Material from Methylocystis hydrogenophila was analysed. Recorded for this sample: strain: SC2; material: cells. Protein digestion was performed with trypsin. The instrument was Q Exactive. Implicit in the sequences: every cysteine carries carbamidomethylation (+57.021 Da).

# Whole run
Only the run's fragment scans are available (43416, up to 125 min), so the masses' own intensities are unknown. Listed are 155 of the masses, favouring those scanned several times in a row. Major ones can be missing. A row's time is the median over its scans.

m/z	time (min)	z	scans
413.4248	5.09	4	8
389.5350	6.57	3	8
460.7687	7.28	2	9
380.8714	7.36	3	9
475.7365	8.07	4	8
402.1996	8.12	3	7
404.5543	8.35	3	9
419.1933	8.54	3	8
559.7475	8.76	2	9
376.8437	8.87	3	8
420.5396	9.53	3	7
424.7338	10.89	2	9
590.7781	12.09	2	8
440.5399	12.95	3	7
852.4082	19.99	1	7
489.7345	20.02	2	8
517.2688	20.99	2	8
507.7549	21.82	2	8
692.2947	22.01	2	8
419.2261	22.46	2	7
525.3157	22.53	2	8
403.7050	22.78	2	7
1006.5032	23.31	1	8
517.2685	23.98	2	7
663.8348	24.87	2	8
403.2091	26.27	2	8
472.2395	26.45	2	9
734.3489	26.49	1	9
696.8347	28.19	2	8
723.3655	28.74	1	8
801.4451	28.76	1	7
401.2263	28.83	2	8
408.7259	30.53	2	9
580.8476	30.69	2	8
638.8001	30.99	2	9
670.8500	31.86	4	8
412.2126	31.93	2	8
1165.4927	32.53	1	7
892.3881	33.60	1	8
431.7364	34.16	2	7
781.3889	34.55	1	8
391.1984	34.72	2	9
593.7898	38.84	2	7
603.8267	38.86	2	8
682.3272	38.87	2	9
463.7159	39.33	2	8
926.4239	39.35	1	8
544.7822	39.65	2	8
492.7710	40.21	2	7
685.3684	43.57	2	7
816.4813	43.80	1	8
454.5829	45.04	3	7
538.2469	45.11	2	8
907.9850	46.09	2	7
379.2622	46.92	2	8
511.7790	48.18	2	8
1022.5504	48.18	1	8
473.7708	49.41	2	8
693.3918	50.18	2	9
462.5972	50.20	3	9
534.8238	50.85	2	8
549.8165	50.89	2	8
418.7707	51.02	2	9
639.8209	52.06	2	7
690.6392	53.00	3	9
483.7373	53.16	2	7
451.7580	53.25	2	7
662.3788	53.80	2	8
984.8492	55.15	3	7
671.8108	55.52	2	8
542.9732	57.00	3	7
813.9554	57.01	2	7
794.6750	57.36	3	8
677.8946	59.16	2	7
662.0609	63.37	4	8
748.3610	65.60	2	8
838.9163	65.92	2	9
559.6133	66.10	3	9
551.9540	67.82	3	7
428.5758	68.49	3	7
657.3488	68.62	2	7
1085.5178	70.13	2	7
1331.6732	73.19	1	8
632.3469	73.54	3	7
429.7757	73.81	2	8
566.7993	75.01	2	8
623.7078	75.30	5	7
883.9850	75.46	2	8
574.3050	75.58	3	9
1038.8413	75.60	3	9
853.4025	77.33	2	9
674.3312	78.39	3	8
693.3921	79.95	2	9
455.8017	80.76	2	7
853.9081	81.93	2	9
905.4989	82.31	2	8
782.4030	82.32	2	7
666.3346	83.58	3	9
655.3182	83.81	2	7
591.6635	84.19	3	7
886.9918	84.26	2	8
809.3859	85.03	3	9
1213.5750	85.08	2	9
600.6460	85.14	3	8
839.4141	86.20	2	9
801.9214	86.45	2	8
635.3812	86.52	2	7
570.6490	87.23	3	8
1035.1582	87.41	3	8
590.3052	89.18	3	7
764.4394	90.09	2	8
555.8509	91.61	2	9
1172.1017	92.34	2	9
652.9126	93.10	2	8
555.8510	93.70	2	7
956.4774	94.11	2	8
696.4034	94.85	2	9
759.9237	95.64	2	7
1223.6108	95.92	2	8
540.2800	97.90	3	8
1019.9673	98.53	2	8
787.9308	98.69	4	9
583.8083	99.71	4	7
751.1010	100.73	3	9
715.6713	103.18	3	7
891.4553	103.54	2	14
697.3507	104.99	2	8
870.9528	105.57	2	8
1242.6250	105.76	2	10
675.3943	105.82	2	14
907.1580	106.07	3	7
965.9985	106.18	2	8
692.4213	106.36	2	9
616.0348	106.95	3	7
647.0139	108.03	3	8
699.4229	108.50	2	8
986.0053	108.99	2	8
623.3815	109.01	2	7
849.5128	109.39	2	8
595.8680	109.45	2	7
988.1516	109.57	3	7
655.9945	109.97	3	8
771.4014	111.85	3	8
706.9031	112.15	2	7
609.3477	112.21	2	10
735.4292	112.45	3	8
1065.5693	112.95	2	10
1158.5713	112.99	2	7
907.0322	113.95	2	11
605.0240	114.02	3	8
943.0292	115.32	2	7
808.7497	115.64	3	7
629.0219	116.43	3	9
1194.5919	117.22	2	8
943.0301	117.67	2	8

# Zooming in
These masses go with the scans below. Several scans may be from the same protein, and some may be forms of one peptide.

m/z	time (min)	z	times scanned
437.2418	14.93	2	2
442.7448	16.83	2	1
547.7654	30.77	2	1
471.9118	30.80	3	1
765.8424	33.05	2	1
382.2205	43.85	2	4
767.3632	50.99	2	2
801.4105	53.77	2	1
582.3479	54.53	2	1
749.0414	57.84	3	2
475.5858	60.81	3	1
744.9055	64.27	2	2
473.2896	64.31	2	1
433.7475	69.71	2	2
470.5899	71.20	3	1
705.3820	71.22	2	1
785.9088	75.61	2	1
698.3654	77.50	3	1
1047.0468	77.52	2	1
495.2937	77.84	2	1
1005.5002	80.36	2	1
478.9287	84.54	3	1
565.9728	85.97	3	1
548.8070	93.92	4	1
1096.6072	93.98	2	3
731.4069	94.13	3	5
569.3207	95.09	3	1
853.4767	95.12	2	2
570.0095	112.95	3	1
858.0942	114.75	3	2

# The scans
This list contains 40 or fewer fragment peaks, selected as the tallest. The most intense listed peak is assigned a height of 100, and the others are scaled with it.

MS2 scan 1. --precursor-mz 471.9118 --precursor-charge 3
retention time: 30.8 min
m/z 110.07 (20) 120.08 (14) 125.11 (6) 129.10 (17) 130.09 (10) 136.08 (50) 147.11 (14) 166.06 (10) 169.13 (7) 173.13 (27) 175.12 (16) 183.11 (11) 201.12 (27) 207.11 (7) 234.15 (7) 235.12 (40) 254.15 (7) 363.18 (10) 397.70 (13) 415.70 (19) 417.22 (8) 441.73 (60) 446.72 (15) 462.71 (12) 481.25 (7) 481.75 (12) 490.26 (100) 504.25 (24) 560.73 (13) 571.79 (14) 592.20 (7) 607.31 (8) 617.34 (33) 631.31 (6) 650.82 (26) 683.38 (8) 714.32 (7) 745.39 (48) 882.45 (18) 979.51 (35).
Identified fragments: 175.12 is y1 +R, 417.22 is y4 +GGQ, 504.25 is y5 +S, 617.34 is y6 +L, 745.39 is y7 +Q, 882.45 is y8 +H, 441.73 is y8++, 979.51 is y9 +P, 490.26 is y9++, 571.79 is y10++ +Y, 607.31 is y11++ +A, 650.82 is y12++ +S, 201.12 is b2 +LS, 481.25 is y9-H2O++, 481.75 is y9-NH3++, 183.11 is b2-H2O, 254.15 is b3-H2O, 173.13 is a2, 235.12 is int(PH), 363.18 is int(PHQ), 110.07 is H immonium, 136.08 is Y immonium
Proposed peptide: LSAYPHQLSGGQR, probability 99%
Protein: ABC transporter ATP-binding protein (EHO51_04580, A0A3G8M294, Methylocystis rosea)

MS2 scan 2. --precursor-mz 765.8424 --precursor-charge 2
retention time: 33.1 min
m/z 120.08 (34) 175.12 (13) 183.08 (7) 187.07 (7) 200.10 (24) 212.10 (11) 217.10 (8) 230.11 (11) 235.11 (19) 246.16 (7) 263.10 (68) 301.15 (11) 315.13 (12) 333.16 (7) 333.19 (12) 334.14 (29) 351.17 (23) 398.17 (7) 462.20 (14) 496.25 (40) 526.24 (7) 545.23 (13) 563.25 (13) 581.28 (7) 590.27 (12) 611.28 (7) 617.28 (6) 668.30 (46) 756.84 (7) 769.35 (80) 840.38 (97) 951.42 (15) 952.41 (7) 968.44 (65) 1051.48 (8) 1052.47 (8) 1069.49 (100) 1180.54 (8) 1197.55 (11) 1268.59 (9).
Identified fragments: 175.12 is y1 +R, 246.16 is y2 +A, 333.19 is y3 +S, 496.25 is y4 +Y, 611.28 is y5 +D, 668.30 is y6 +G, 769.35 is y7 +T, 840.38 is y8 +A, 968.44 is y9 +Q, 1069.49 is y10 +T, 1197.55 is y11 +Q, 1268.59 is y12 +A, 263.10 is b2 +FD, 334.14 is b3 +A, 462.20 is b4 +Q, 563.25 is b5 +T, 951.42 is y9-NH3, 1051.48 is y10-H2O, 1052.47 is y10-NH3, 526.24 is y10-H2O++, 590.27 is y11-H2O++, 545.23 is b5-H2O, 235.11 is a2, 756.84 is precursor-H2O++, 187.07 is int(DA), 200.10 is int(AQ), 212.10 is int(QT-H2O), 230.11 is int(QT), 301.15 is int(AQT), 315.13 is int(DAQ), 120.08 is F immonium
Proposed peptide: FDAQTQATGDYSAR, probability 99%
Protein: Alpha-2-macroglobulin (EHO51_11575, A0A3G8M620, Methylocystis rosea)

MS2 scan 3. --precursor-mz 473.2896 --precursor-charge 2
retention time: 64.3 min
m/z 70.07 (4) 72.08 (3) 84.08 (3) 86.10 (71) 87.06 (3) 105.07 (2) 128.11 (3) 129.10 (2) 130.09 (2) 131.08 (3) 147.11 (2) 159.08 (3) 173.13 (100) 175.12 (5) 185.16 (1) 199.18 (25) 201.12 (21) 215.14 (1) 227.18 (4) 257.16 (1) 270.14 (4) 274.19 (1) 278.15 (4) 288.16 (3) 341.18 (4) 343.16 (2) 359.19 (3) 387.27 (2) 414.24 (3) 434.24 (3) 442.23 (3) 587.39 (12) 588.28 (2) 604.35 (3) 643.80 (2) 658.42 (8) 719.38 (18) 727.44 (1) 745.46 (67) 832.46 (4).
Identified fragments: 175.12 is y1 +R, 274.19 is y2 +V, 387.27 is y3 +I, 587.39 is y5 +LS, 658.42 is y6 +A, 745.46 is y7 +S, 201.12 is b2 +SI, 288.16 is b3 +S, 359.19 is b4 +A, 257.16 is y2-NH3, 727.44 is y7-H2O, 270.14 is b3-H2O, 341.18 is b4-H2O, 173.13 is a2, 131.08 is int(SA-CO), 159.08 is int(SA), 72.08 is V immonium, 86.10 is L/I immonium
Proposed peptide: SISALSIVR, probability 99%
Protein: ABC transporter ATP-binding protein (EHO51_04580, A0A3G8M294, Methylocystis rosea)

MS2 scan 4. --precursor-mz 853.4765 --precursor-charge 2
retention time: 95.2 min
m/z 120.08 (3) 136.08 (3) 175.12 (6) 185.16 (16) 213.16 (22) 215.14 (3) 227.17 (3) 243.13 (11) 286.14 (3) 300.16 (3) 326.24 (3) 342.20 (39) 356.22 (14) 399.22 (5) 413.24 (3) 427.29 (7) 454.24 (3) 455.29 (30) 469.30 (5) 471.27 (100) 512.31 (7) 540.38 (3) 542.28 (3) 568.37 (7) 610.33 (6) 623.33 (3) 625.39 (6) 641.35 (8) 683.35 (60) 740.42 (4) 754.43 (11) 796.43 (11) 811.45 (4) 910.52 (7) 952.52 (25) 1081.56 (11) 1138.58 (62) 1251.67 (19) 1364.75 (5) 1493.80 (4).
Identified fragments: 175.12 is y1 +R, 471.27 is y4 +PQA, 683.35 is y6 +PD, 796.43 is y7 +I, 952.52 is y9 +VG, 1081.56 is y10 +E, 1138.58 is y11 +G, 1251.67 is y12 +L, 1364.75 is y13 +L, 1493.80 is y14 +E, 213.16 is b2 +VI, 342.20 is b3 +E, 455.29 is b4 +L, 568.37 is b5 +L, 625.39 is b6 +G, 754.43 is b7 +E, 910.52 is b9 +VG, 454.24 is y4-NH3, 185.16 is a2, 427.29 is a4, 540.38 is a5, 215.14 is int(IE-CO), 227.17 is int(LL), 243.13 is int(IE), 286.14 is int(GEV), 300.16 is int(LGE), 356.22 is int(IEL), 399.22 is int(LGEV), 413.24 is int(ELLG), 469.30 is int(IELL)
Proposed peptide: VIELLGEVGIPDPQAR, probability 98%
Protein: ABC transporter ATP-binding protein (EHO51_04580, A0A3G8M294, Methylocystis rosea)

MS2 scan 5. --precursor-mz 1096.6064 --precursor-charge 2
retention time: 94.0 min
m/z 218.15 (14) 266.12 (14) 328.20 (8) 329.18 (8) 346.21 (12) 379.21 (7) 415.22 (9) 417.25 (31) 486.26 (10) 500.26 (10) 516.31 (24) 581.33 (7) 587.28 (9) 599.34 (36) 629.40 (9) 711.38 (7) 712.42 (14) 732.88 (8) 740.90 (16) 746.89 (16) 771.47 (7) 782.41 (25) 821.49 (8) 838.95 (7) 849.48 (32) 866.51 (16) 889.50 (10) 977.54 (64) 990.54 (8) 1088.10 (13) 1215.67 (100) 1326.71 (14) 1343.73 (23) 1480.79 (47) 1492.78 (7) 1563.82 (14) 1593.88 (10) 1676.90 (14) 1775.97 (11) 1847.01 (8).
Identified fragments: 218.15 is y2 +AK, 346.21 is y3 +Q, 417.25 is y4 +A, 516.31 is y5 +V, 629.40 is y6 +I, 771.47 is y8 +AA, 1215.67 is y12, 1343.73 is y13 +Q, 1480.79 is y14 +H, 740.90 is y14++, 1593.88 is y15 +I, 889.50 is y17++ +LA, 990.54 is y19++ +SD, 415.22 is b4, 599.34 is b6 +LA, 712.42 is b7 +I, 849.48 is b8 +H, 977.54 is b9 +Q, 711.38 is b13++, 1492.78 is b14 +A, 746.89 is b14++, 1563.82 is b15 +A, 782.41 is b15++, 1676.90 is b16 +I, 838.95 is b16++, 1775.97 is b17 +V, 1847.01 is b18 +A, 328.20 is y3-H2O, 329.18 is y3-NH3, 1326.71 is y13-NH3, 581.33 is b6-H2O, 821.49 is a8, 1088.10 is precursor-NH3++, 266.12 is int(HQ), 379.21 is int(IHQ), 587.28 is int(PEAFAA)
Proposed peptide: VLSDLAIHQPEAFAAIVAQAK, probability 98%
Protein: Large ribosomal subunit protein bL20 (rplT, A0A3G8M5S3, Methylocystis rosea)

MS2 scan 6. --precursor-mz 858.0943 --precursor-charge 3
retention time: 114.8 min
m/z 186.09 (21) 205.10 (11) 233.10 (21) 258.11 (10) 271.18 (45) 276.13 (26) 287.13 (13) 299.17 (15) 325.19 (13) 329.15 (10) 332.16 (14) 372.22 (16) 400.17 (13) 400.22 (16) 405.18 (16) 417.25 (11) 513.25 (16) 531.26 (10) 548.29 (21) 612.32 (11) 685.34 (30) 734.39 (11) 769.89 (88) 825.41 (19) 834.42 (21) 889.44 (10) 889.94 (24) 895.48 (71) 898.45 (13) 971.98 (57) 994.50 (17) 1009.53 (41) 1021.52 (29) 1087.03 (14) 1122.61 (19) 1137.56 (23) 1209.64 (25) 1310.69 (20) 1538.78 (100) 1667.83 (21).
Identified fragments: 417.25 is y3 +IER, 548.29 is y4 +M, 685.34 is y5 +H, 895.48 is y7 +PL, 1009.53 is y8 +N, 1122.61 is y9 +L, 1209.64 is y10 +S, 1310.69 is y11 +T, 1538.78 is y13 +PM, 769.89 is y13++, 1667.83 is y14 +E, 834.42 is y14++, 898.45 is y15++ +Q, 971.98 is y16++ +F, 1021.52 is y17++ +V, 1087.03 is y18++ +M, 1137.56 is y19++ +T, 186.09 is b3 +GAG, 299.17 is b4 +I, 400.22 is b5 +T, 531.26 is b6 +M, 287.13 is y2-NH3, 825.41 is y14-H2O++, 889.44 is y15-H2O++, 889.94 is y15-NH3++, 513.25 is b6-H2O, 612.32 is b7-H2O, 271.18 is a4, 372.22 is a5, 205.10 is int(TM-CO), 233.10 is int(TM), 258.11 is int(QE), 276.13 is int(FQ), 325.19 is int(LNP), 332.16 is int(TMV), 405.18 is int(FQE)
Proposed peptide: GAGITMVFQEPMTSLNPLHMIER, probability 99%
Protein: ABC transporter ATP-binding protein (EHO51_04580, A0A3G8M294, Methylocystis rosea)

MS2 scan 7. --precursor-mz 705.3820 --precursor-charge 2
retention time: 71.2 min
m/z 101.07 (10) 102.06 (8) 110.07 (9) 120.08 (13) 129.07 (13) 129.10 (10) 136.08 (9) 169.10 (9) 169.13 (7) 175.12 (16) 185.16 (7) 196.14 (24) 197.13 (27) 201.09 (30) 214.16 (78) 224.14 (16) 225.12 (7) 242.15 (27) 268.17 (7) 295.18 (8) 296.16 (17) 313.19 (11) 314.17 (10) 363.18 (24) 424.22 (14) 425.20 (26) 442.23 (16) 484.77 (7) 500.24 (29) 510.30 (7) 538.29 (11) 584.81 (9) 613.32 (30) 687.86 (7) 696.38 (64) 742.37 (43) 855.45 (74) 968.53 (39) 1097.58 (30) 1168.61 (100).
Identified fragments: 175.12 is y1 +R, 363.18 is y3 +GM, 500.24 is y4 +H, 613.32 is y5 +L, 742.37 is y6 +E, 855.45 is y7 +L, 968.53 is y8 +I, 484.77 is y8++, 1097.58 is y9 +E, 1168.61 is y10 +A, 584.81 is y10++, 242.15 is b2 +QI, 313.19 is b3 +A, 442.23 is b4 +E, 224.14 is b2-H2O, 225.12 is b2-NH3, 295.18 is b3-H2O, 296.16 is b3-NH3, 424.22 is b4-H2O, 425.20 is b4-NH3, 538.29 is b5-NH3, 101.07 is a1, 214.16 is a2, 696.38 is precursor-H2O++, 201.09 is int(AE), 314.17 is int(IAE), 102.06 is E immonium, 110.07 is H immonium
Proposed peptide: QIAEILELHGMR, probability 99%
Protein: ABC transporter ATP-binding protein (EHO51_04580, A0A3G8M294, Methylocystis rosea)

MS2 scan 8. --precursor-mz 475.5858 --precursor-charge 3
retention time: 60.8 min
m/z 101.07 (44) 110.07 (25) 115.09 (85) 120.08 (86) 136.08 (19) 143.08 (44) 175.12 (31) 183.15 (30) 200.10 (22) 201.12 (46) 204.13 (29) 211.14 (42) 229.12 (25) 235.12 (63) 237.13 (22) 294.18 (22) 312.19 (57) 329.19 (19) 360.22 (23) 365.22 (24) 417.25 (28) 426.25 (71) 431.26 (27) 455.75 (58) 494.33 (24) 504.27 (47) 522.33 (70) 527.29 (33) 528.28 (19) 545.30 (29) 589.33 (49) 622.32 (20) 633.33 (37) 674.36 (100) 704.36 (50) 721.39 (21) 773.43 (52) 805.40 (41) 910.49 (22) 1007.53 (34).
Identified fragments: 175.12 is y1 +R, 329.19 is y3 +PG, 426.25 is y4 +P, 527.29 is y5 +T, 674.36 is y6 +F, 773.43 is y7 +V, 910.49 is y8 +H, 455.75 is y8++, 1007.53 is y9 +P, 143.08 is b2 +AA, 633.33 is y11-NH3++, 115.09 is a2, 200.10 is int(AQ), 235.12 is int(PH), 237.13 is int(HV), 101.07 is Q immonium, 110.07 is H immonium, 120.08 is F immonium
Proposed peptide: AAQFPHVFTPPGR, probability 99%
Protein: Alpha-2-macroglobulin (EHO51_11575, A0A3G8M620, Methylocystis rosea)

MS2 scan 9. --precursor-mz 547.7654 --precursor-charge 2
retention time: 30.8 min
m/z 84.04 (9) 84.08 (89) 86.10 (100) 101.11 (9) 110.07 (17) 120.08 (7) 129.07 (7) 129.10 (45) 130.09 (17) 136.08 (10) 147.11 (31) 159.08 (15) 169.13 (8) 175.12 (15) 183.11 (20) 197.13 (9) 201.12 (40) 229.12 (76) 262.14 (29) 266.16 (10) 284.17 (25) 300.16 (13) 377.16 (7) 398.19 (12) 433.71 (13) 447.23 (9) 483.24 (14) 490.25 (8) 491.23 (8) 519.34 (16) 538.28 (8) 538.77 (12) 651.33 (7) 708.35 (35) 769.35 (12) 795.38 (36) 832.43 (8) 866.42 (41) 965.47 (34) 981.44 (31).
Identified fragments: 147.11 is y1 +K, 284.17 is y2 +H, 447.23 is y3 +Y, 651.33 is y5 +GF, 708.35 is y6 +G, 795.38 is y7 +S, 398.19 is y7++, 866.42 is y8 +A, 433.71 is y8++, 981.44 is y9 +D, 229.12 is b2 +LD, 300.16 is b3 +A, 129.10 is y1-H2O, 130.09 is y1-NH3, 266.16 is y2-H2O, 201.12 is a2, 538.77 is precursor-H2O++, 159.08 is int(AS), 84.08 is K-NH3 immonium, 86.10 is L/I immonium, 101.11 is K immonium, 110.07 is H immonium, 120.08 is F immonium, 136.08 is Y immonium
Proposed peptide: LDASGGFYHK, probability 55% / LDSAGGFYHK, probability 15%
The peaks leave doubt about the order of one residue pair.

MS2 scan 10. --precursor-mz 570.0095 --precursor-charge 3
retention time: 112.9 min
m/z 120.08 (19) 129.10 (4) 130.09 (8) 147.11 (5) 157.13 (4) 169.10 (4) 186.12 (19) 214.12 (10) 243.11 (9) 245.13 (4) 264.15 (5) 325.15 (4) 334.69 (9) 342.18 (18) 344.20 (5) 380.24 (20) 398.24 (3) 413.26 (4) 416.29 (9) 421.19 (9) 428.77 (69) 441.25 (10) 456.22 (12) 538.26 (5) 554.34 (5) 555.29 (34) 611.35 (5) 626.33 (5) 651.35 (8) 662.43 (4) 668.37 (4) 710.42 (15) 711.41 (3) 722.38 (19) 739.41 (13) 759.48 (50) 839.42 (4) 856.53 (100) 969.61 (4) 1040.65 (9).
Identified fragments: 147.11 is y1 +K, 416.29 is y4 +LGV, 662.43 is y6 +FV, 759.48 is y7 +P, 380.24 is y7++, 856.53 is y8 +P, 428.77 is y8++, 969.61 is y9 +L, 1040.65 is y10 +A, 214.12 is b2 +NV, 342.18 is b3 +Q, 456.22 is b4 +N, 555.29 is b5 +V, 668.37 is b6 +I, 739.41 is b7 +A, 129.10 is y1-H2O, 130.09 is y1-NH3, 325.15 is b3-NH3, 538.26 is b5-NH3, 651.35 is b6-NH3, 722.38 is b7-NH3, 186.12 is a2, 243.11 is int(QN), 245.13 is int(PF), 344.20 is int(PFV), 398.24 is int(NVIA), 441.25 is int(PPFV), 554.34 is int(PPFVL), 611.35 is int(PPFVLG), 120.08 is F immonium
Proposed peptide: NVQNVIALPPFVLGVK, probability 99%
Protein: Alpha-2-macroglobulin (EHO51_11575, A0A3G8M620, Methylocystis rosea)

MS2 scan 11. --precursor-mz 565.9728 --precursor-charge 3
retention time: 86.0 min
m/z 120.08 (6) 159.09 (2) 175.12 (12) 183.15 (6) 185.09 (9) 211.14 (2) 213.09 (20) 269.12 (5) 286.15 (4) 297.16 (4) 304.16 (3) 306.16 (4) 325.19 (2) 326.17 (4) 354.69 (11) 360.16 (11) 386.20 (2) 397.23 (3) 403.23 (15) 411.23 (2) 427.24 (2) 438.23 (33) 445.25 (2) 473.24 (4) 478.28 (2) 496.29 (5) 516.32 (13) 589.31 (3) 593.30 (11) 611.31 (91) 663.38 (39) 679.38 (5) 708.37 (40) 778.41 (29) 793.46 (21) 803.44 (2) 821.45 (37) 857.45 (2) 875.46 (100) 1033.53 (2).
Identified fragments: 175.12 is y1 +R, 304.16 is y2 +E, 403.23 is y3 +V, 516.32 is y4 +I, 663.38 is y5 +F, 778.41 is y6 +D, 875.46 is y7 +P, 438.23 is y7++, 286.15 is b2 +ER, 496.29 is b4 +PL, 611.31 is b5 +D, 306.16 is b5++, 708.37 is b6 +P, 354.69 is b6++, 821.45 is b7 +L, 411.23 is b7++, 1033.53 is b9 +PD, 386.20 is y3-NH3, 857.45 is y7-H2O, 269.12 is b2-NH3, 478.28 is b4-H2O, 593.30 is b5-H2O, 297.16 is b5-H2O++, 803.44 is b7-H2O, 793.46 is a7, 183.15 is int(PL-CO), 185.09 is int(DP-CO), 211.14 is int(PL), 213.09 is int(DP), 326.17 is int(PLD), 360.16 is int(PDF), 473.24 is int(LPDF), 120.08 is F immonium
Proposed peptide: ERPLDPLPDFIVER, probability 99%
Protein: Alpha-2-macroglobulin (EHO51_11575, A0A3G8M620, Methylocystis rosea)

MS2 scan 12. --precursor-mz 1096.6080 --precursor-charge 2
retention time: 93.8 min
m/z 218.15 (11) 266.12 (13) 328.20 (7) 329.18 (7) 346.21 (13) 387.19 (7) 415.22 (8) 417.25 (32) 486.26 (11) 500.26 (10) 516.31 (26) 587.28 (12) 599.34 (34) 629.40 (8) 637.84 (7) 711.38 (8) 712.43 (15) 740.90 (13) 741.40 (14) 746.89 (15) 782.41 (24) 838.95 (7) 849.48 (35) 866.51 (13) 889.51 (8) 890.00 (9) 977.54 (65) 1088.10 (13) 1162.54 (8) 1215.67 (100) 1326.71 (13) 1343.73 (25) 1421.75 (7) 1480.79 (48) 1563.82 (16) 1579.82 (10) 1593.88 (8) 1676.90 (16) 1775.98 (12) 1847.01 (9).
Same precursor as scan 5 and at about the same time. Recurring here: that scan's y5, y6, y12, y13, y14, y14++, y15 and y17++.
Identified fragments: 218.15 is y2 +AK, 346.21 is y3 +Q, 417.25 is y4 +A, 516.31 is y5 +V, 629.40 is y6 +I, 1215.67 is y12, 1343.73 is y13 +Q, 1480.79 is y14 +H, 740.90 is y14++, 1593.88 is y15 +I, 889.51 is y17++ +LA, 415.22 is b4, 599.34 is b6 +LA, 712.43 is b7 +I, 849.48 is b8 +H, 977.54 is b9 +Q, 637.84 is b12++ +PEA, 1421.75 is b13 +F, 711.38 is b13++, 746.89 is b14++ +A, 1563.82 is b15 +A, 782.41 is b15++, 1676.90 is b16 +I, 838.95 is b16++, 1775.98 is b17 +V, 1847.01 is b18 +A, 328.20 is y3-H2O, 329.18 is y3-NH3, 1326.71 is y13-NH3, 1088.10 is precursor-NH3++, 266.12 is int(HQ), 387.19 is int(SDLA), 587.28 is int(PEAFAA), 741.40 is y14++ iso1, 890.00 is y17++ iso1
Proposed peptide: VLSDLAIHQPEAFAAIVAQAK, probability 98%
Protein: Large ribosomal subunit protein bL20 (rplT, A0A3G8M5S3, Methylocystis rosea)

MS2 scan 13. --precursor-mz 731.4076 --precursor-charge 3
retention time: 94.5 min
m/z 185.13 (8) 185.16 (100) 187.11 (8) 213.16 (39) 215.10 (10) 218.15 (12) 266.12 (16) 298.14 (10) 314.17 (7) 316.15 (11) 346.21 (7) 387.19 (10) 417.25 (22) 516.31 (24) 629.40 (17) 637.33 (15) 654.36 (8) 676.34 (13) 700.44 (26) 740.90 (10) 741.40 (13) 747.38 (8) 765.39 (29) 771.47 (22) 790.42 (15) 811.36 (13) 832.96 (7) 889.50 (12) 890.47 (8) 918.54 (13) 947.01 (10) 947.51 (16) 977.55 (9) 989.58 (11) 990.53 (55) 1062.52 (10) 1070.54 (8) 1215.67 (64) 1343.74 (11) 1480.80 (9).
Same neutral mass as scan 12, at another charge. The peaks in common include scan 12's y4, y5, y6, y12, y13, y14, y14++ and y17++.
Identified fragments: 218.15 is y2 +AK, 346.21 is y3 +Q, 417.25 is y4 +A, 516.31 is y5 +V, 629.40 is y6 +I, 700.44 is y7 +A, 771.47 is y8 +A, 918.54 is y9 +F, 989.58 is y10 +A, 1215.67 is y12 +PE, 1343.74 is y13 +Q, 1480.80 is y14 +H, 740.90 is y14++, 832.96 is y16++ +AI, 889.50 is y17++ +L, 947.01 is y18++ +D, 990.53 is y19++ +S, 213.16 is b2 +VL, 977.55 is b9, 185.16 is a2, 185.13 is int(LA), 266.12 is int(HQ), 298.14 is int(PEA), 316.15 is int(LSD), 387.19 is int(SDLA), 741.40 is y14++ iso1, 947.51 is y18++ iso1
Proposed peptide: VLSDLAIHQPEAFAAIVAQAK, probability 99%
Protein: Large ribosomal subunit protein bL20 (rplT, A0A3G8M5S3, Methylocystis rosea)

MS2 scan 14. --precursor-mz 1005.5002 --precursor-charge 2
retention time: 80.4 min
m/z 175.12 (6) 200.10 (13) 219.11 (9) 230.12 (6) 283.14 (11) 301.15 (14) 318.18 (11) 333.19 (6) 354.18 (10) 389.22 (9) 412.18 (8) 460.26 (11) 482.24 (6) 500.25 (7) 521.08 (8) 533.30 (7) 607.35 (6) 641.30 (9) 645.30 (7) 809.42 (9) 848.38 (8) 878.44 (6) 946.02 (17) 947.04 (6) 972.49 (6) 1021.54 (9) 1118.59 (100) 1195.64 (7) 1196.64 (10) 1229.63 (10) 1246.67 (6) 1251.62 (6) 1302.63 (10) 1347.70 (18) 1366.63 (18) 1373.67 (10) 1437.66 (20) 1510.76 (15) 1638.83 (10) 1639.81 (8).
Identified fragments: 641.30 is y5, 1021.54 is y9, 1118.59 is y10 +P, 1347.70 is y12 +TQ, 1510.76 is y13 +Y, 1638.83 is y15 +GA, 200.10 is b2 +AQ, 301.15 is b3 +T, 500.25 is b6 +AGA, 1229.63 is y11-NH3, 283.14 is b3-H2O, 354.18 is b4-H2O, 412.18 is b5-NH3, 482.24 is b6-H2O, 645.30 is b7-H2O, 230.12 is int(QT), 607.35 is int(PPALVE)
Proposed peptide: AQTAGAYTQPPALVEAMYK, probability 99%
Protein: Alpha-2-macroglobulin (EHO51_11575, A0A3G8M620, Methylocystis rosea)

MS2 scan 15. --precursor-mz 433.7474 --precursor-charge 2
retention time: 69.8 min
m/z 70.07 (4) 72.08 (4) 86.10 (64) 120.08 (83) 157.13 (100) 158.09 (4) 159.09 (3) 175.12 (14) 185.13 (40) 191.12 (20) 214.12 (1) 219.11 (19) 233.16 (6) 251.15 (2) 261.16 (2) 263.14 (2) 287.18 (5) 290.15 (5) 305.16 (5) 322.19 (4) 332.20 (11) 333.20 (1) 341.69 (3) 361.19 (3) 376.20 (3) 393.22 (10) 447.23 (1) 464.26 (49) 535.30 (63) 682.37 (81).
Identified fragments: 175.12 is y1 +R, 322.19 is y2 +F, 393.22 is y3 +A, 464.26 is y4 +A, 535.30 is y5 +A, 682.37 is y6 +F, 341.69 is y6++, 185.13 is b2 +AL, 332.20 is b3 +F, 158.09 is y1-NH3, 305.16 is y2-NH3, 376.20 is y3-NH3, 447.23 is y4-NH3, 157.13 is a2, 191.12 is int(FA-CO), 214.12 is int(AAA), 219.11 is int(FA), 233.16 is int(LF-CO), 261.16 is int(LF), 290.15 is int(FAA), 361.19 is int(FAAA), 86.10 is L/I immonium, 120.08 is F immonium
Proposed peptide: ALFAAAFR, probability 99%
Protein: ABC transporter ATP-binding protein (EHO51_04580, A0A3G8M294, Methylocystis rosea)

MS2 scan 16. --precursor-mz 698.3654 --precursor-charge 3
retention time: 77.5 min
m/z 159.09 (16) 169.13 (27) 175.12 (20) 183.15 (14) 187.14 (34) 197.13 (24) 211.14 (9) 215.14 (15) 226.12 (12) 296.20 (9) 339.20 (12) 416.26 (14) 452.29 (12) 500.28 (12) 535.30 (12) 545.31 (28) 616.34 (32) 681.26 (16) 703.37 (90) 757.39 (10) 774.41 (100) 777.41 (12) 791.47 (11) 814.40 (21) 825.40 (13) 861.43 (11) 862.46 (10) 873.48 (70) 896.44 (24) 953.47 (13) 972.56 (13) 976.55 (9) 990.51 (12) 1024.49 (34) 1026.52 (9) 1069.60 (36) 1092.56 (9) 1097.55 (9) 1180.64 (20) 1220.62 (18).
Identified fragments: 175.12 is y1 +R, 416.26 is y3 +QL, 545.31 is y4 +E, 616.34 is y5 +A, 703.37 is y6 +S, 774.41 is y7 +A, 873.48 is y8 +V, 972.56 is y9 +V, 1069.60 is y10 +P, 535.30 is y10++, 226.12 is b3 +GAP, 339.20 is b4 +I, 452.29 is b5 +I, 825.40 is b8 +EDT[Formyl], 953.47 is b9 +Q, 1024.49 is b10 +A, 1220.62 is b12 +PV, 757.39 is y7-NH3, 169.13 is int(PV-CO), 183.15 is int(PI-CO), 197.13 is int(PV), 211.14 is int(PI), 296.20 is int(PVV)
Proposed peptide: GAPIIEDT[Formyl]QAPVVASAEQLR, probability 85%
Protein: ABC transporter ATP-binding protein (EHO51_04580, A0A3G8M294, Methylocystis rosea)

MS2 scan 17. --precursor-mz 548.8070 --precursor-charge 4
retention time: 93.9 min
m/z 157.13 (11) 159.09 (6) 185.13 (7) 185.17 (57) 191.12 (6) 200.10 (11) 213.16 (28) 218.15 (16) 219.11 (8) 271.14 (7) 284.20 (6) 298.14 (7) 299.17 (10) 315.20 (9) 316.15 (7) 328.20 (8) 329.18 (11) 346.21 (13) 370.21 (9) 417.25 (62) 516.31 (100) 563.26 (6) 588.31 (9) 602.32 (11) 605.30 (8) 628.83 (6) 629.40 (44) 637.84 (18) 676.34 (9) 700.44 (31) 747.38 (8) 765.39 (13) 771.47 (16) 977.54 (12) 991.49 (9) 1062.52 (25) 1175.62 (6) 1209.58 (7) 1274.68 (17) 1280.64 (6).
The same neutral mass as scan 5, in a different charge state and at about the same time. Recurring here: that scan's b9, y2, y3, y4, y5, y6 and y8.
Identified fragments: 218.15 is y2 +AK, 346.21 is y3 +Q, 417.25 is y4 +A, 516.31 is y5 +V, 629.40 is y6 +I, 315.20 is y6++, 700.44 is y7 +A, 771.47 is y8 +A, 213.16 is b2 +VL, 977.54 is b9, 602.32 is b11++ +PE, 1274.68 is b12 +A, 637.84 is b12++, 328.20 is y3-H2O, 329.18 is y3-NH3, 628.83 is b12-H2O++, 185.17 is a2, 157.13 is int(LA-CO), 185.13 is int(LA), 191.12 is int(AF-CO), 200.10 is int(AQ), 219.11 is int(AF), 271.14 is int(AQA), 284.20 is int(AIV), 298.14 is int(PEA), 299.17 is int(VAQ), 316.15 is int(LSD), 370.21 is int(VAQA)
Proposed peptide: VLSDLAIHQPEAFAAIVAQAK, probability 99%
Protein: Large ribosomal subunit protein bL20 (rplT, A0A3G8M5S3, Methylocystis rosea)

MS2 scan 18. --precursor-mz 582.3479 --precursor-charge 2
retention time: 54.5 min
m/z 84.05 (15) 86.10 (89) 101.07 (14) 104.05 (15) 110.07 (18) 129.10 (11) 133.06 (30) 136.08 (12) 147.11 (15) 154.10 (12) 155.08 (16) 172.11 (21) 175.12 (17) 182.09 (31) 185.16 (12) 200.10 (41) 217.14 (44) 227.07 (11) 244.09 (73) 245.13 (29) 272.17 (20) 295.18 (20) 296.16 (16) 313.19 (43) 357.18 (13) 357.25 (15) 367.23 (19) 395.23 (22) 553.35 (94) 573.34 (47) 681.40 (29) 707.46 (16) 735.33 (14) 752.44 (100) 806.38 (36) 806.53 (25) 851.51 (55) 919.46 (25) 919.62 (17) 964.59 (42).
Identified fragments: 175.12 is y1 +R, 272.17 is y2 +P, 553.35 is y5 +PAL, 681.40 is y6 +Q, 752.44 is y7 +A, 851.51 is y8 +V, 964.59 is y9 +L, 200.10 is b2 +QA, 313.19 is b3 +L, 182.09 is b2-H2O, 295.18 is b3-H2O, 296.16 is b3-NH3, 395.23 is b4-NH3, 101.07 is a1, 172.11 is a2, 573.34 is precursor-H2O++, 84.05 is Q-NH3 immonium, 86.10 is L/I immonium
Proposed peptide: QALVAQPALPR, probability 99%
Protein: Alpha-2-macroglobulin (EHO51_11575, A0A3G8M620, Methylocystis rosea)

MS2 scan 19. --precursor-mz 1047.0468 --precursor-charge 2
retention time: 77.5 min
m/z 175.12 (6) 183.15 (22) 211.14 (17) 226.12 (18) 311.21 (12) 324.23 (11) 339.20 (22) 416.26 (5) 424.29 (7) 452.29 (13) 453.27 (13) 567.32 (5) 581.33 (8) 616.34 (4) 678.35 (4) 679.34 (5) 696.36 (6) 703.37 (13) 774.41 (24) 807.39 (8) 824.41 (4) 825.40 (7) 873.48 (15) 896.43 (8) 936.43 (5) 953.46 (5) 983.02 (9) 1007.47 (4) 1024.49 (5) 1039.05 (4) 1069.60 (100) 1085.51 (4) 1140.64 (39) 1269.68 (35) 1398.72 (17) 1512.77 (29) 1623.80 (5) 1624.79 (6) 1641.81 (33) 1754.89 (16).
The same neutral mass as scan 16, in a different charge state and at about the same time. Shared peaks include that scan's b10, y1, y3, y5, y6, y7, y8 and y10.
Identified fragments: 175.12 is y1 +R, 416.26 is y3 +QL, 616.34 is y5 +AE, 703.37 is y6 +S, 774.41 is y7 +A, 873.48 is y8 +V, 1069.60 is y10 +PV, 1140.64 is y11 +A, 1512.77 is y14 +DT[Formyl]Q, 1641.81 is y15 +E, 1754.89 is y16 +I, 983.02 is y18++ +PI, 226.12 is b3 +GAP, 339.20 is b4 +I, 452.29 is b5 +I, 581.33 is b6 +E, 696.36 is b7 +D, 825.40 is b8 +T[Formyl], 953.46 is b9 +Q, 1024.49 is b10 +A, 1623.80 is y15-H2O, 1624.79 is y15-NH3, 678.35 is b7-H2O, 807.39 is b8-H2O, 936.43 is b9-NH3, 1007.47 is b10-NH3, 311.21 is a4, 424.29 is a5, 183.15 is int(PI-CO), 211.14 is int(PI), 324.23 is int(PII), 453.27 is int(PIIE)
Proposed peptide: GAPIIEDT[Formyl]QAPVVASAEQLR, probability 90%
Protein: ABC transporter ATP-binding protein (EHO51_04580, A0A3G8M294, Methylocystis rosea)

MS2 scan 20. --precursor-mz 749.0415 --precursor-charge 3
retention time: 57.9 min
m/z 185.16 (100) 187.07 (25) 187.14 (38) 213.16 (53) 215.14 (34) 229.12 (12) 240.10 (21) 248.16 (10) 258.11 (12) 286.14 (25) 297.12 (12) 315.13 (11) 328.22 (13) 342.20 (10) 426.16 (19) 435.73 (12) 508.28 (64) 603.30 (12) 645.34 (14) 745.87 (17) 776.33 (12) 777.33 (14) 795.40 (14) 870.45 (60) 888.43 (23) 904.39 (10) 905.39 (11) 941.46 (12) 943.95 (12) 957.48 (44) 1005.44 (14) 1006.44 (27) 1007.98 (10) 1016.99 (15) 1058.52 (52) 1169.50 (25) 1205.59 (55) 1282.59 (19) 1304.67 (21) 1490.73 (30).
Identified fragments: 248.16 is y2 +TK, 508.28 is y4 +PY, 645.34 is y5 +H, 870.45 is y7 +PQ, 435.73 is y7++, 957.48 is y8 +S, 1058.52 is y9 +T, 1205.59 is y10 +F, 603.30 is y10++, 1304.67 is y11 +V, 1490.73 is y13 +GE, 745.87 is y13++, 795.40 is y14++ +V, 888.43 is y16++ +GE, 1016.99 is y18++ +EQ, 213.16 is b2 +IV, 342.20 is b3 +E, 941.46 is b9, 943.95 is y17-NH3++, 1007.98 is y18-H2O++, 185.16 is a2, 187.07 is int(GE), 229.12 is int(VE), 240.10 is int(EQ-H2O), 258.11 is int(EQ), 286.14 is int(GEV), 297.12 is int(EQG-H2O), 315.13 is int(EQG)
Proposed peptide: IVEQGEVGEVFTSPQHPYTK, probability 99%
Protein: ABC transporter ATP-binding protein (EHO51_04580, A0A3G8M294, Methylocystis rosea)
Likely co-fragmented peptide: TILYTQDGENWR/2 at m/z 748.36, with 215.14 is b2, 328.22 is b3, 776.33 is y6, 904.39 is y7, 1005.44 is y8

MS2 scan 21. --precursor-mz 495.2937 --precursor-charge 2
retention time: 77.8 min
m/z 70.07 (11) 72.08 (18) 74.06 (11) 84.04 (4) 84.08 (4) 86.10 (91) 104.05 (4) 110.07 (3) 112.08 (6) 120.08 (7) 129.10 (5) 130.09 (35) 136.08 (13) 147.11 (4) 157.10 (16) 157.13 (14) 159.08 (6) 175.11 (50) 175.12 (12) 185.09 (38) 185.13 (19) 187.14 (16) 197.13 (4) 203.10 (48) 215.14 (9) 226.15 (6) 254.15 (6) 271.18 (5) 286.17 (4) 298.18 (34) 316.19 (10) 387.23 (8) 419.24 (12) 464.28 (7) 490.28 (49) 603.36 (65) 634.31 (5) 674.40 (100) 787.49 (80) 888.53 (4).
Identified fragments: 175.12 is y1 +R, 419.24 is y3 +ML, 490.28 is y4 +A, 603.36 is y5 +L, 674.40 is y6 +A, 787.49 is y7 +L, 888.53 is y8 +T, 203.10 is b2 +TT, 316.19 is b3 +L, 387.23 is b4 +A, 271.18 is y2-NH3, 185.09 is b2-H2O, 298.18 is b3-H2O, 74.06 is a1, 175.11 is a2, 157.13 is int(LA-CO), 185.13 is int(LA), 187.14 is int(TL-CO), 197.13 is int(TL-H2O), 215.14 is int(TL), 286.17 is int(TLA), 86.10 is L/I immonium, 104.05 is M immonium
Proposed peptide: TTLALAMLR, probability 99%
Protein: ABC transporter ATP-binding protein (EHO51_04580, A0A3G8M294, Methylocystis rosea)

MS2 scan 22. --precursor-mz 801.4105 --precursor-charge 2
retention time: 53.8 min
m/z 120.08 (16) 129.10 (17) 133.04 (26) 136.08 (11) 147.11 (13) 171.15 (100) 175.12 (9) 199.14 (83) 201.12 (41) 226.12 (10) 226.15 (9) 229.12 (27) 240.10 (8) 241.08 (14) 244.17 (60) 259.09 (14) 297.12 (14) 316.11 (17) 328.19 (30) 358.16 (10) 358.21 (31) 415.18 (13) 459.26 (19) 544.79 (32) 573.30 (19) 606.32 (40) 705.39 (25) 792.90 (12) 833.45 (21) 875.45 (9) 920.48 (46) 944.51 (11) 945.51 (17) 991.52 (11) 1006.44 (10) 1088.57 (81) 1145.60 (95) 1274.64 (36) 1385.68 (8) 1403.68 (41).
Identified fragments: 147.11 is y1 +K, 244.17 is y2 +P, 459.26 is y4 +SQ, 606.32 is y5 +F, 705.39 is y6 +V, 833.45 is y7 +Q, 920.48 is y8 +S, 991.52 is y9 +A, 1088.57 is y10 +P, 544.79 is y10++, 1145.60 is y11 +G, 573.30 is y11++, 1274.64 is y12 +E, 1403.68 is y13 +E, 199.14 is b2 +VV, 328.19 is b3 +E, 129.10 is y1-H2O, 226.15 is y2-H2O, 171.15 is a2, 792.90 is precursor-NH3++, 201.12 is int(VE-CO), 226.12 is int(QP), 229.12 is int(VE), 241.08 is int(EE-H2O), 259.09 is int(EE), 316.11 is int(EEG), 358.16 is int(VEE), 415.18 is int(VEEG), 120.08 is F immonium
Proposed peptide: VVEEGPASQVFSQPK, probability 99%
Protein: ABC transporter ATP-binding protein (EHO51_04580, A0A3G8M294, Methylocystis rosea)

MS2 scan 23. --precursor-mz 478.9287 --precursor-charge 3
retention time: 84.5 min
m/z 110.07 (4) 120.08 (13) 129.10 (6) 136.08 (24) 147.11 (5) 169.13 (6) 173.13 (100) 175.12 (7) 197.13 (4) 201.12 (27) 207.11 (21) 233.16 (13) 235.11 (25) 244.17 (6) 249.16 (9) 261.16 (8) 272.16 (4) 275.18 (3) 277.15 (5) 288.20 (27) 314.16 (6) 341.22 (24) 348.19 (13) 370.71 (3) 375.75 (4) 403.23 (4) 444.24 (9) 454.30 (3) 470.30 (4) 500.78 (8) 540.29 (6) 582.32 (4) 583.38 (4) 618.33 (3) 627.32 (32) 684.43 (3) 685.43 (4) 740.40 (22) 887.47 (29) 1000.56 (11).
Identified fragments: 175.12 is y1 +R, 288.20 is y2 +L, 403.23 is y3 +D, 540.29 is y4 +H, 627.32 is y5 +S, 314.16 is y5++, 740.40 is y6 +I, 370.71 is y6++, 887.47 is y7 +F, 444.24 is y7++, 1000.56 is y8 +L, 500.78 is y8++, 582.32 is y9++ +Y, 201.12 is b2 +SL, 272.16 is b3 +A, 173.13 is a2, 244.17 is a3, 207.11 is int(AY-CO), 233.16 is int(LF-CO), 235.11 is int(AY), 249.16 is int(YL-CO), 261.16 is int(LF), 277.15 is int(YL), 348.19 is int(LAY), 110.07 is H immonium, 120.08 is F immonium, 136.08 is Y immonium
Proposed peptide: SLAYLFISHDLR, probability 99%
Protein: ABC transporter ATP-binding protein (EHO51_04580, A0A3G8M294, Methylocystis rosea)

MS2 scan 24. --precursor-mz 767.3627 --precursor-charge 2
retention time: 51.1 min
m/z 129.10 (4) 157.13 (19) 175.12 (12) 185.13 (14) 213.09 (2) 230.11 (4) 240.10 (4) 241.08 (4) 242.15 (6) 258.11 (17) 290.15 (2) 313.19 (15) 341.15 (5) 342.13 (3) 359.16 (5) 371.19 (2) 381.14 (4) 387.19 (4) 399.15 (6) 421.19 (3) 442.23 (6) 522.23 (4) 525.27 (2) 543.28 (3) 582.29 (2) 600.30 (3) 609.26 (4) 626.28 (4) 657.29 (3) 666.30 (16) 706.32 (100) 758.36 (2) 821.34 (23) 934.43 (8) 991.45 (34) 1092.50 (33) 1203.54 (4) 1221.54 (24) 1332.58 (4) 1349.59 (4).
Identified fragments: 175.12 is y1 +R, 290.15 is y2 +D, 421.19 is y3 +M, 522.23 is y4 +T, 706.32 is y6 +PS, 821.34 is y7 +D, 934.43 is y8 +L, 991.45 is y9 +G, 1092.50 is y10 +T, 1221.54 is y11 +E, 1349.59 is y12 +Q, 185.13 is b2 +AL, 313.19 is b3 +Q, 442.23 is b4 +E, 543.28 is b5 +T, 600.30 is b6 +G, 1203.54 is y11-H2O, 1332.58 is y12-NH3, 666.30 is y12-H2O++, 525.27 is b5-H2O, 582.29 is b6-H2O, 157.13 is a2, 758.36 is precursor-H2O++, 213.09 is int(DP), 230.11 is int(QE-CO), 240.10 is int(QE-H2O), 242.15 is int(LQ), 258.11 is int(QE), 341.15 is int(QET-H2O), 359.16 is int(QET), 371.19 is int(LQE), 387.19 is int(TGLD)
Proposed peptide: ALQETGLDPSTMDR, probability 99%
Protein: ABC transporter ATP-binding protein (EHO51_04580, A0A3G8M294, Methylocystis rosea)

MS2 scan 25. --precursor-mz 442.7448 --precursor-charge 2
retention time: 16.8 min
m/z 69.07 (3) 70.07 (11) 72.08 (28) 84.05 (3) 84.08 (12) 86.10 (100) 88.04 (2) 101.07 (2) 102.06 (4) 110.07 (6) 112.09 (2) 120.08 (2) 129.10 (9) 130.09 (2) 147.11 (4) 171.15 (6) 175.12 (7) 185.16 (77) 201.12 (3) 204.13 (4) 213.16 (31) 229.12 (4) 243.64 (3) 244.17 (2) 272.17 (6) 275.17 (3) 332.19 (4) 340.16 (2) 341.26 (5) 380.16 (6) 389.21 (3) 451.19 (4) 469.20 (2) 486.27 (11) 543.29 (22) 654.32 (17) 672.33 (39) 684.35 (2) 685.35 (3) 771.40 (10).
Identified fragments: 147.11 is y1 +K, 204.13 is y2 +G, 275.17 is y3 +A, 332.19 is y4 +G, 389.21 is y5 +G, 486.27 is y6 +P, 243.64 is y6++, 543.29 is y7 +G, 672.33 is y8 +E, 771.40 is y9 +V, 213.16 is b2 +IV, 129.10 is y1-H2O, 130.09 is y1-NH3, 654.32 is y8-H2O, 185.16 is a2, 201.12 is int(VE-CO), 229.12 is int(VE), 340.16 is int(PGGAG), 70.07 is P immonium, 72.08 is V immonium, 84.05 is E-H2O immonium, 84.08 is K-NH3 immonium, 86.10 is L/I immonium, 102.06 is E immonium
Proposed peptide: IVEGPGGAGK, probability 99%
Protein: Alpha-2-macroglobulin (EHO51_11575, A0A3G8M620, Methylocystis rosea)

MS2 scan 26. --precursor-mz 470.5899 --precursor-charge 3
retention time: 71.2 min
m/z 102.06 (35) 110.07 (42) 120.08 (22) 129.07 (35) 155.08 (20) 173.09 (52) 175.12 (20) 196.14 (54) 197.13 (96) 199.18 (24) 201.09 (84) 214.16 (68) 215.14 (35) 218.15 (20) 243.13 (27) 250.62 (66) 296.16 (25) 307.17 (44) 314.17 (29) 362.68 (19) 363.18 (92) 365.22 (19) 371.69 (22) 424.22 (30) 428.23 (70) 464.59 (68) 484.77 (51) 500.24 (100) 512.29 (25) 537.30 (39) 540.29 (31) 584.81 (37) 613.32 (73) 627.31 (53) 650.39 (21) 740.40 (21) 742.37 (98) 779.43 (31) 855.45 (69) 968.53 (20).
Same neutral mass as scan 7, in a different charge state and at about the same time. The peaks in common include that scan's y3, y4, y5, y6, y7, y8, y8++ and y10++.
Identified fragments: 175.12 is y1 +R, 363.18 is y3 +GM, 500.24 is y4 +H, 250.62 is y4++, 613.32 is y5 +L, 307.17 is y5++, 742.37 is y6 +E, 371.69 is y6++, 855.45 is y7 +L, 428.23 is y7++, 968.53 is y8 +I, 484.77 is y8++, 584.81 is y10++ +AE, 362.68 is y6-H2O++, 540.29 is y9-H2O++, 296.16 is b3-NH3, 424.22 is b4-H2O, 537.30 is b5-H2O, 650.39 is b6-H2O, 779.43 is b7-H2O, 214.16 is a2, 464.59 is precursor-H2O+++, 173.09 is int(AE-CO), 201.09 is int(AE), 215.14 is int(EI-CO), 243.13 is int(EI), 314.17 is int(IAE), 102.06 is E immonium, 110.07 is H immonium
Proposed peptide: QIAEILELHGMR, probability 99%
Protein: ABC transporter ATP-binding protein (EHO51_04580, A0A3G8M294, Methylocystis rosea)

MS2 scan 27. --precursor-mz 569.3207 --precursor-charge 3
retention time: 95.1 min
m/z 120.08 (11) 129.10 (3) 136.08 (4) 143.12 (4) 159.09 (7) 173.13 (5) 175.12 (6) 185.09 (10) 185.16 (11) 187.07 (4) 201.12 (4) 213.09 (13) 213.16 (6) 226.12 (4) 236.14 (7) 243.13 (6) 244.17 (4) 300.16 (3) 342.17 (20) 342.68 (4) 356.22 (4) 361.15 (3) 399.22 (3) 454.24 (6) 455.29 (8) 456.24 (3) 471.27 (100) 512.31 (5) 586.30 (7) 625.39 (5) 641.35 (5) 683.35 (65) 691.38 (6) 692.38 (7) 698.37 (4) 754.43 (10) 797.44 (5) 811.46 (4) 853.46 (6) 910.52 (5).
The same neutral mass as scan 4, in a different charge state and at about the same time. Shared peaks include scan 4's b2, b4, b6, b7, b9, y1, y4 and y6.
Identified fragments: 175.12 is y1 +R, 471.27 is y4 +PQA, 236.14 is y4++, 586.30 is y5 +D, 683.35 is y6 +P, 853.46 is y8 +GI, 213.16 is b2 +VI, 455.29 is b4 +EL, 625.39 is b6 +LG, 754.43 is b7 +E, 910.52 is b9 +VG, 454.24 is y4-NH3, 185.16 is a2, 185.09 is int(PD-CO), 187.07 is int(GE), 213.09 is int(PD), 226.12 is int(PQ), 243.13 is int(IE), 300.16 is int(LGE), 356.22 is int(IEL), 399.22 is int(LGEV)
Proposed peptide: VIELLGEVGIPDPQAR, probability 99%
Protein: ABC transporter ATP-binding protein (EHO51_04580, A0A3G8M294, Methylocystis rosea)

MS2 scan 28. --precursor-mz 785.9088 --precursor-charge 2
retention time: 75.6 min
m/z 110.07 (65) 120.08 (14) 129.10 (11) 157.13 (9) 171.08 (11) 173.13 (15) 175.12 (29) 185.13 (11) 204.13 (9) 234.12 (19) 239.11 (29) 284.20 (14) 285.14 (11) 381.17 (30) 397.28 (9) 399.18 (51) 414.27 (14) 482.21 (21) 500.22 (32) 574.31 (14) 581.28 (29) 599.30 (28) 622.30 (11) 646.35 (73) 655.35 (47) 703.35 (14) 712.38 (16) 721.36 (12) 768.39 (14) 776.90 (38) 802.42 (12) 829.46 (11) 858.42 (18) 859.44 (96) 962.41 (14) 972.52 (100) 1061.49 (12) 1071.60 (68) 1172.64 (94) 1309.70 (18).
Identified fragments: nothing assigned
Proposed peptide: no reliable match

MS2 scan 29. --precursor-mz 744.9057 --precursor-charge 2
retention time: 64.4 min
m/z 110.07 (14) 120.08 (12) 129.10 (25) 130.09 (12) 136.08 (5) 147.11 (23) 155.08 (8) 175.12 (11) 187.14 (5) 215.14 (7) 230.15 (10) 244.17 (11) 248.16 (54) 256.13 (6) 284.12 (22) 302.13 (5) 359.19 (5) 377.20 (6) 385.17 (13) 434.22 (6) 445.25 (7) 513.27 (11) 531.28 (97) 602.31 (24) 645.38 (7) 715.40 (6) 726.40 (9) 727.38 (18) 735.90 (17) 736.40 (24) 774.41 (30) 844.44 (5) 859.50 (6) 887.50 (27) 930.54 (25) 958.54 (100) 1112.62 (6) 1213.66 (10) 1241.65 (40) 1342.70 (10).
Identified fragments: 147.11 is y1 +K, 248.16 is y2 +T, 377.20 is y3 +E, 434.22 is y4 +G, 531.28 is y5 +P, 602.31 is y6 +A, 715.40 is y7 +I, 844.44 is y8 +E, 774.41 is b6, 887.50 is b7 +I, 958.54 is b8 +A, 1241.65 is b11 +PGE, 1342.70 is b12 +T, 129.10 is y1-H2O, 130.09 is y1-NH3, 230.15 is y2-H2O, 359.19 is y3-H2O, 513.27 is y5-H2O, 859.50 is a7, 930.54 is a8, 1213.66 is a11, 735.90 is precursor-H2O++, 736.40 is precursor-NH3++, 155.08 is int(PG), 284.12 is int(PGE), 385.17 is int(PGET), 120.08 is F immonium
Proposed peptide: RFELVEIAPGETK, probability 99%
Protein: Alpha-2-macroglobulin (EHO51_11575, A0A3G8M620, Methylocystis rosea)

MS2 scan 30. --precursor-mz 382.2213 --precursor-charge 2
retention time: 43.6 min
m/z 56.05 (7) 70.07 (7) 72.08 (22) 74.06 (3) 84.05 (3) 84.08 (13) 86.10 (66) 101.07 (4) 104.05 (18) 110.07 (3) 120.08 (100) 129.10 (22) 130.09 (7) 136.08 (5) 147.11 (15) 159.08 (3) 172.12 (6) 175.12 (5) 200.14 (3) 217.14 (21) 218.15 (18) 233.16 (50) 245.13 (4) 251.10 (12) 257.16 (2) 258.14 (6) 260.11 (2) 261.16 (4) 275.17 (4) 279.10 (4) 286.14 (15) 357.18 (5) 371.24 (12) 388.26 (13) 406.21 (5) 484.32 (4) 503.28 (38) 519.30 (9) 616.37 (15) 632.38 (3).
Identified fragments: 147.11 is y1 +K, 218.15 is y2 +A, 388.26 is y4 +GL, 503.28 is y5 +D, 616.37 is y6 +I, 261.16 is b2 +FI, 129.10 is y1-H2O, 130.09 is y1-NH3, 200.14 is y2-H2O, 233.16 is a2, 286.14 is int(IDG), 357.18 is int(DGLA), 84.08 is K-NH3 immonium, 86.10 is L/I immonium, 120.08 is F immonium
Proposed peptide: FIDGLAK, probability 95%
Protein: Large ribosomal subunit protein bL20 (rplT, A0A3G8M5S3, Methylocystis rosea)

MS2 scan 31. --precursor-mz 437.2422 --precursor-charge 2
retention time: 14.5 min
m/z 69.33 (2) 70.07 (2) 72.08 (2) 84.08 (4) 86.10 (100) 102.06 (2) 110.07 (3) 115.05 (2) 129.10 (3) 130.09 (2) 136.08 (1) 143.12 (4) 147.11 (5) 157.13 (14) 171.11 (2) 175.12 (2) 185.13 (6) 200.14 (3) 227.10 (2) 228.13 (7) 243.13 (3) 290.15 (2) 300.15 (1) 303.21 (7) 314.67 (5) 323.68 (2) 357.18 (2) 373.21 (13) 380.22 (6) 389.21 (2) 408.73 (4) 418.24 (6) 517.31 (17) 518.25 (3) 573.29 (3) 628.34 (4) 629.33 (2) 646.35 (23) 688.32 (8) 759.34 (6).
Identified fragments: 147.11 is y1 +K, 303.21 is y2 +R, 418.24 is y3 +D, 517.31 is y4 +V, 646.35 is y5 +E, 323.68 is y5++, 380.22 is y6++ +I, 408.73 is y7++ +G, 115.05 is b2 +GG, 228.13 is b3 +I, 357.18 is b4 +E, 129.10 is y1-H2O, 130.09 is y1-NH3, 628.34 is y5-H2O, 314.67 is y5-H2O++, 200.14 is a3, 143.12 is int(GI-CO), 171.11 is int(GI), 243.13 is int(IE), 72.08 is V immonium, 84.08 is K-NH3 immonium, 86.10 is L/I immonium, 102.06 is E immonium
Proposed peptide: GGIEVDRK, probability 99%
Protein: Large ribosomal subunit protein bL20 (rplT, A0A3G8M5S3, Methylocystis rosea)
Likely co-fragmented peptide: LADAEPEK/2 at m/z 436.72, with 185.13 is b2, 300.15 is b3, 373.21 is y3, 573.29 is y5, 688.32 is y6

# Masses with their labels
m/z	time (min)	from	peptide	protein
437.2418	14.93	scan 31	GGIEVDRK	rplT
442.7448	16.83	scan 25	IVEGPGGAGK	Alpha-2-macroglobulin (A0A3G8M620)
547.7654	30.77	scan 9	LDASGGFYHK (uncertain)	-
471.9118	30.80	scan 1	LSAYPHQLSGGQR	ABC transporter ATP-binding protein (A0A3G8M294)
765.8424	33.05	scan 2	FDAQTQATGDYSAR	Alpha-2-macroglobulin (A0A3G8M620)
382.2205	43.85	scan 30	FIDGLAK	rplT
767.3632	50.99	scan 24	ALQETGLDPSTMDR	ABC transporter ATP-binding protein (A0A3G8M294)
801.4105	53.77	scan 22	VVEEGPASQVFSQPK	ABC transporter ATP-binding protein (A0A3G8M294)
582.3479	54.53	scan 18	QALVAQPALPR	Alpha-2-macroglobulin (A0A3G8M620)
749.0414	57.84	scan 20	IVEQGEVGEVFTSPQHPYTK	ABC transporter ATP-binding protein (A0A3G8M294)
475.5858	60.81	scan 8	AAQFPHVFTPPGR	Alpha-2-macroglobulin (A0A3G8M620)
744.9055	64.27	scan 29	RFELVEIAPGETK	Alpha-2-macroglobulin (A0A3G8M620)
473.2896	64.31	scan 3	SISALSIVR	ABC transporter ATP-binding protein (A0A3G8M294)
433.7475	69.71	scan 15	ALFAAAFR	ABC transporter ATP-binding protein (A0A3G8M294)
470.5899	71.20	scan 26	QIAEILELHGMR	ABC transporter ATP-binding protein (A0A3G8M294)
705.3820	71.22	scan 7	QIAEILELHGMR	ABC transporter ATP-binding protein (A0A3G8M294)
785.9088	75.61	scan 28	unknown	-
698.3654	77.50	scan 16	GAPIIEDT[Formyl]QAPVVASAEQLR	ABC transporter ATP-binding protein (A0A3G8M294)
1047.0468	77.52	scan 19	GAPIIEDT[Formyl]QAPVVASAEQLR	ABC transporter ATP-binding protein (A0A3G8M294)
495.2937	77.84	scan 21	TTLALAMLR	ABC transporter ATP-binding protein (A0A3G8M294)
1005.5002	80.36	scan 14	AQTAGAYTQPPALVEAMYK	Alpha-2-macroglobulin (A0A3G8M620)
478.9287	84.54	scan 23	SLAYLFISHDLR	ABC transporter ATP-binding protein (A0A3G8M294)
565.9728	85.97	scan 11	ERPLDPLPDFIVER	Alpha-2-macroglobulin (A0A3G8M620)
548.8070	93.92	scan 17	VLSDLAIHQPEAFAAIVAQAK	rplT
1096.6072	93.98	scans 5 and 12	VLSDLAIHQPEAFAAIVAQAK	rplT
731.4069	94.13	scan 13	VLSDLAIHQPEAFAAIVAQAK	rplT
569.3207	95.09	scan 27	VIELLGEVGIPDPQAR	ABC transporter ATP-binding protein (A0A3G8M294)
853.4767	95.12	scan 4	VIELLGEVGIPDPQAR	ABC transporter ATP-binding protein (A0A3G8M294)
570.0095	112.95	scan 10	NVQNVIALPPFVLGVK	Alpha-2-macroglobulin (A0A3G8M620)
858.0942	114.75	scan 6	GAGITMVFQEPMTSLNPLHMIER	ABC transporter ATP-binding protein (A0A3G8M294)

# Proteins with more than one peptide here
- Scans 1, 3, 4, 6, 7, 15, 16, 19, 20, 21, 22, 23, 24, 26 and 27: 12 peptides of ABC transporter ATP-binding protein (EHO51_04580, A0A3G8M294, Methylocystis rosea). These scans cover residues 50-58, 90-124, 133-161, 234-253, 262-281, 325-333, 407-420, 475-486, 503-517 and 523-530 of its 544 residues.
- Scans 2, 8, 10, 11, 14, 18, 25 and 29: 8 peptides of Alpha-2-macroglobulin (EHO51_11575, A0A3G8M620, Methylocystis rosea). These scans cover residues 712-725, 817-829, 897-912, 1197-1210, 1310-1320, 1336-1345, 1419-1431 and 1915-1933 of its 1949 residues.
- Scans 5, 12, 13, 17, 30 and 31: 3 peptides of Large ribosomal subunit protein bL20 (rplT, A0A3G8M5S3, Methylocystis rosea). These scans cover residues 79-114 of its 121 residues.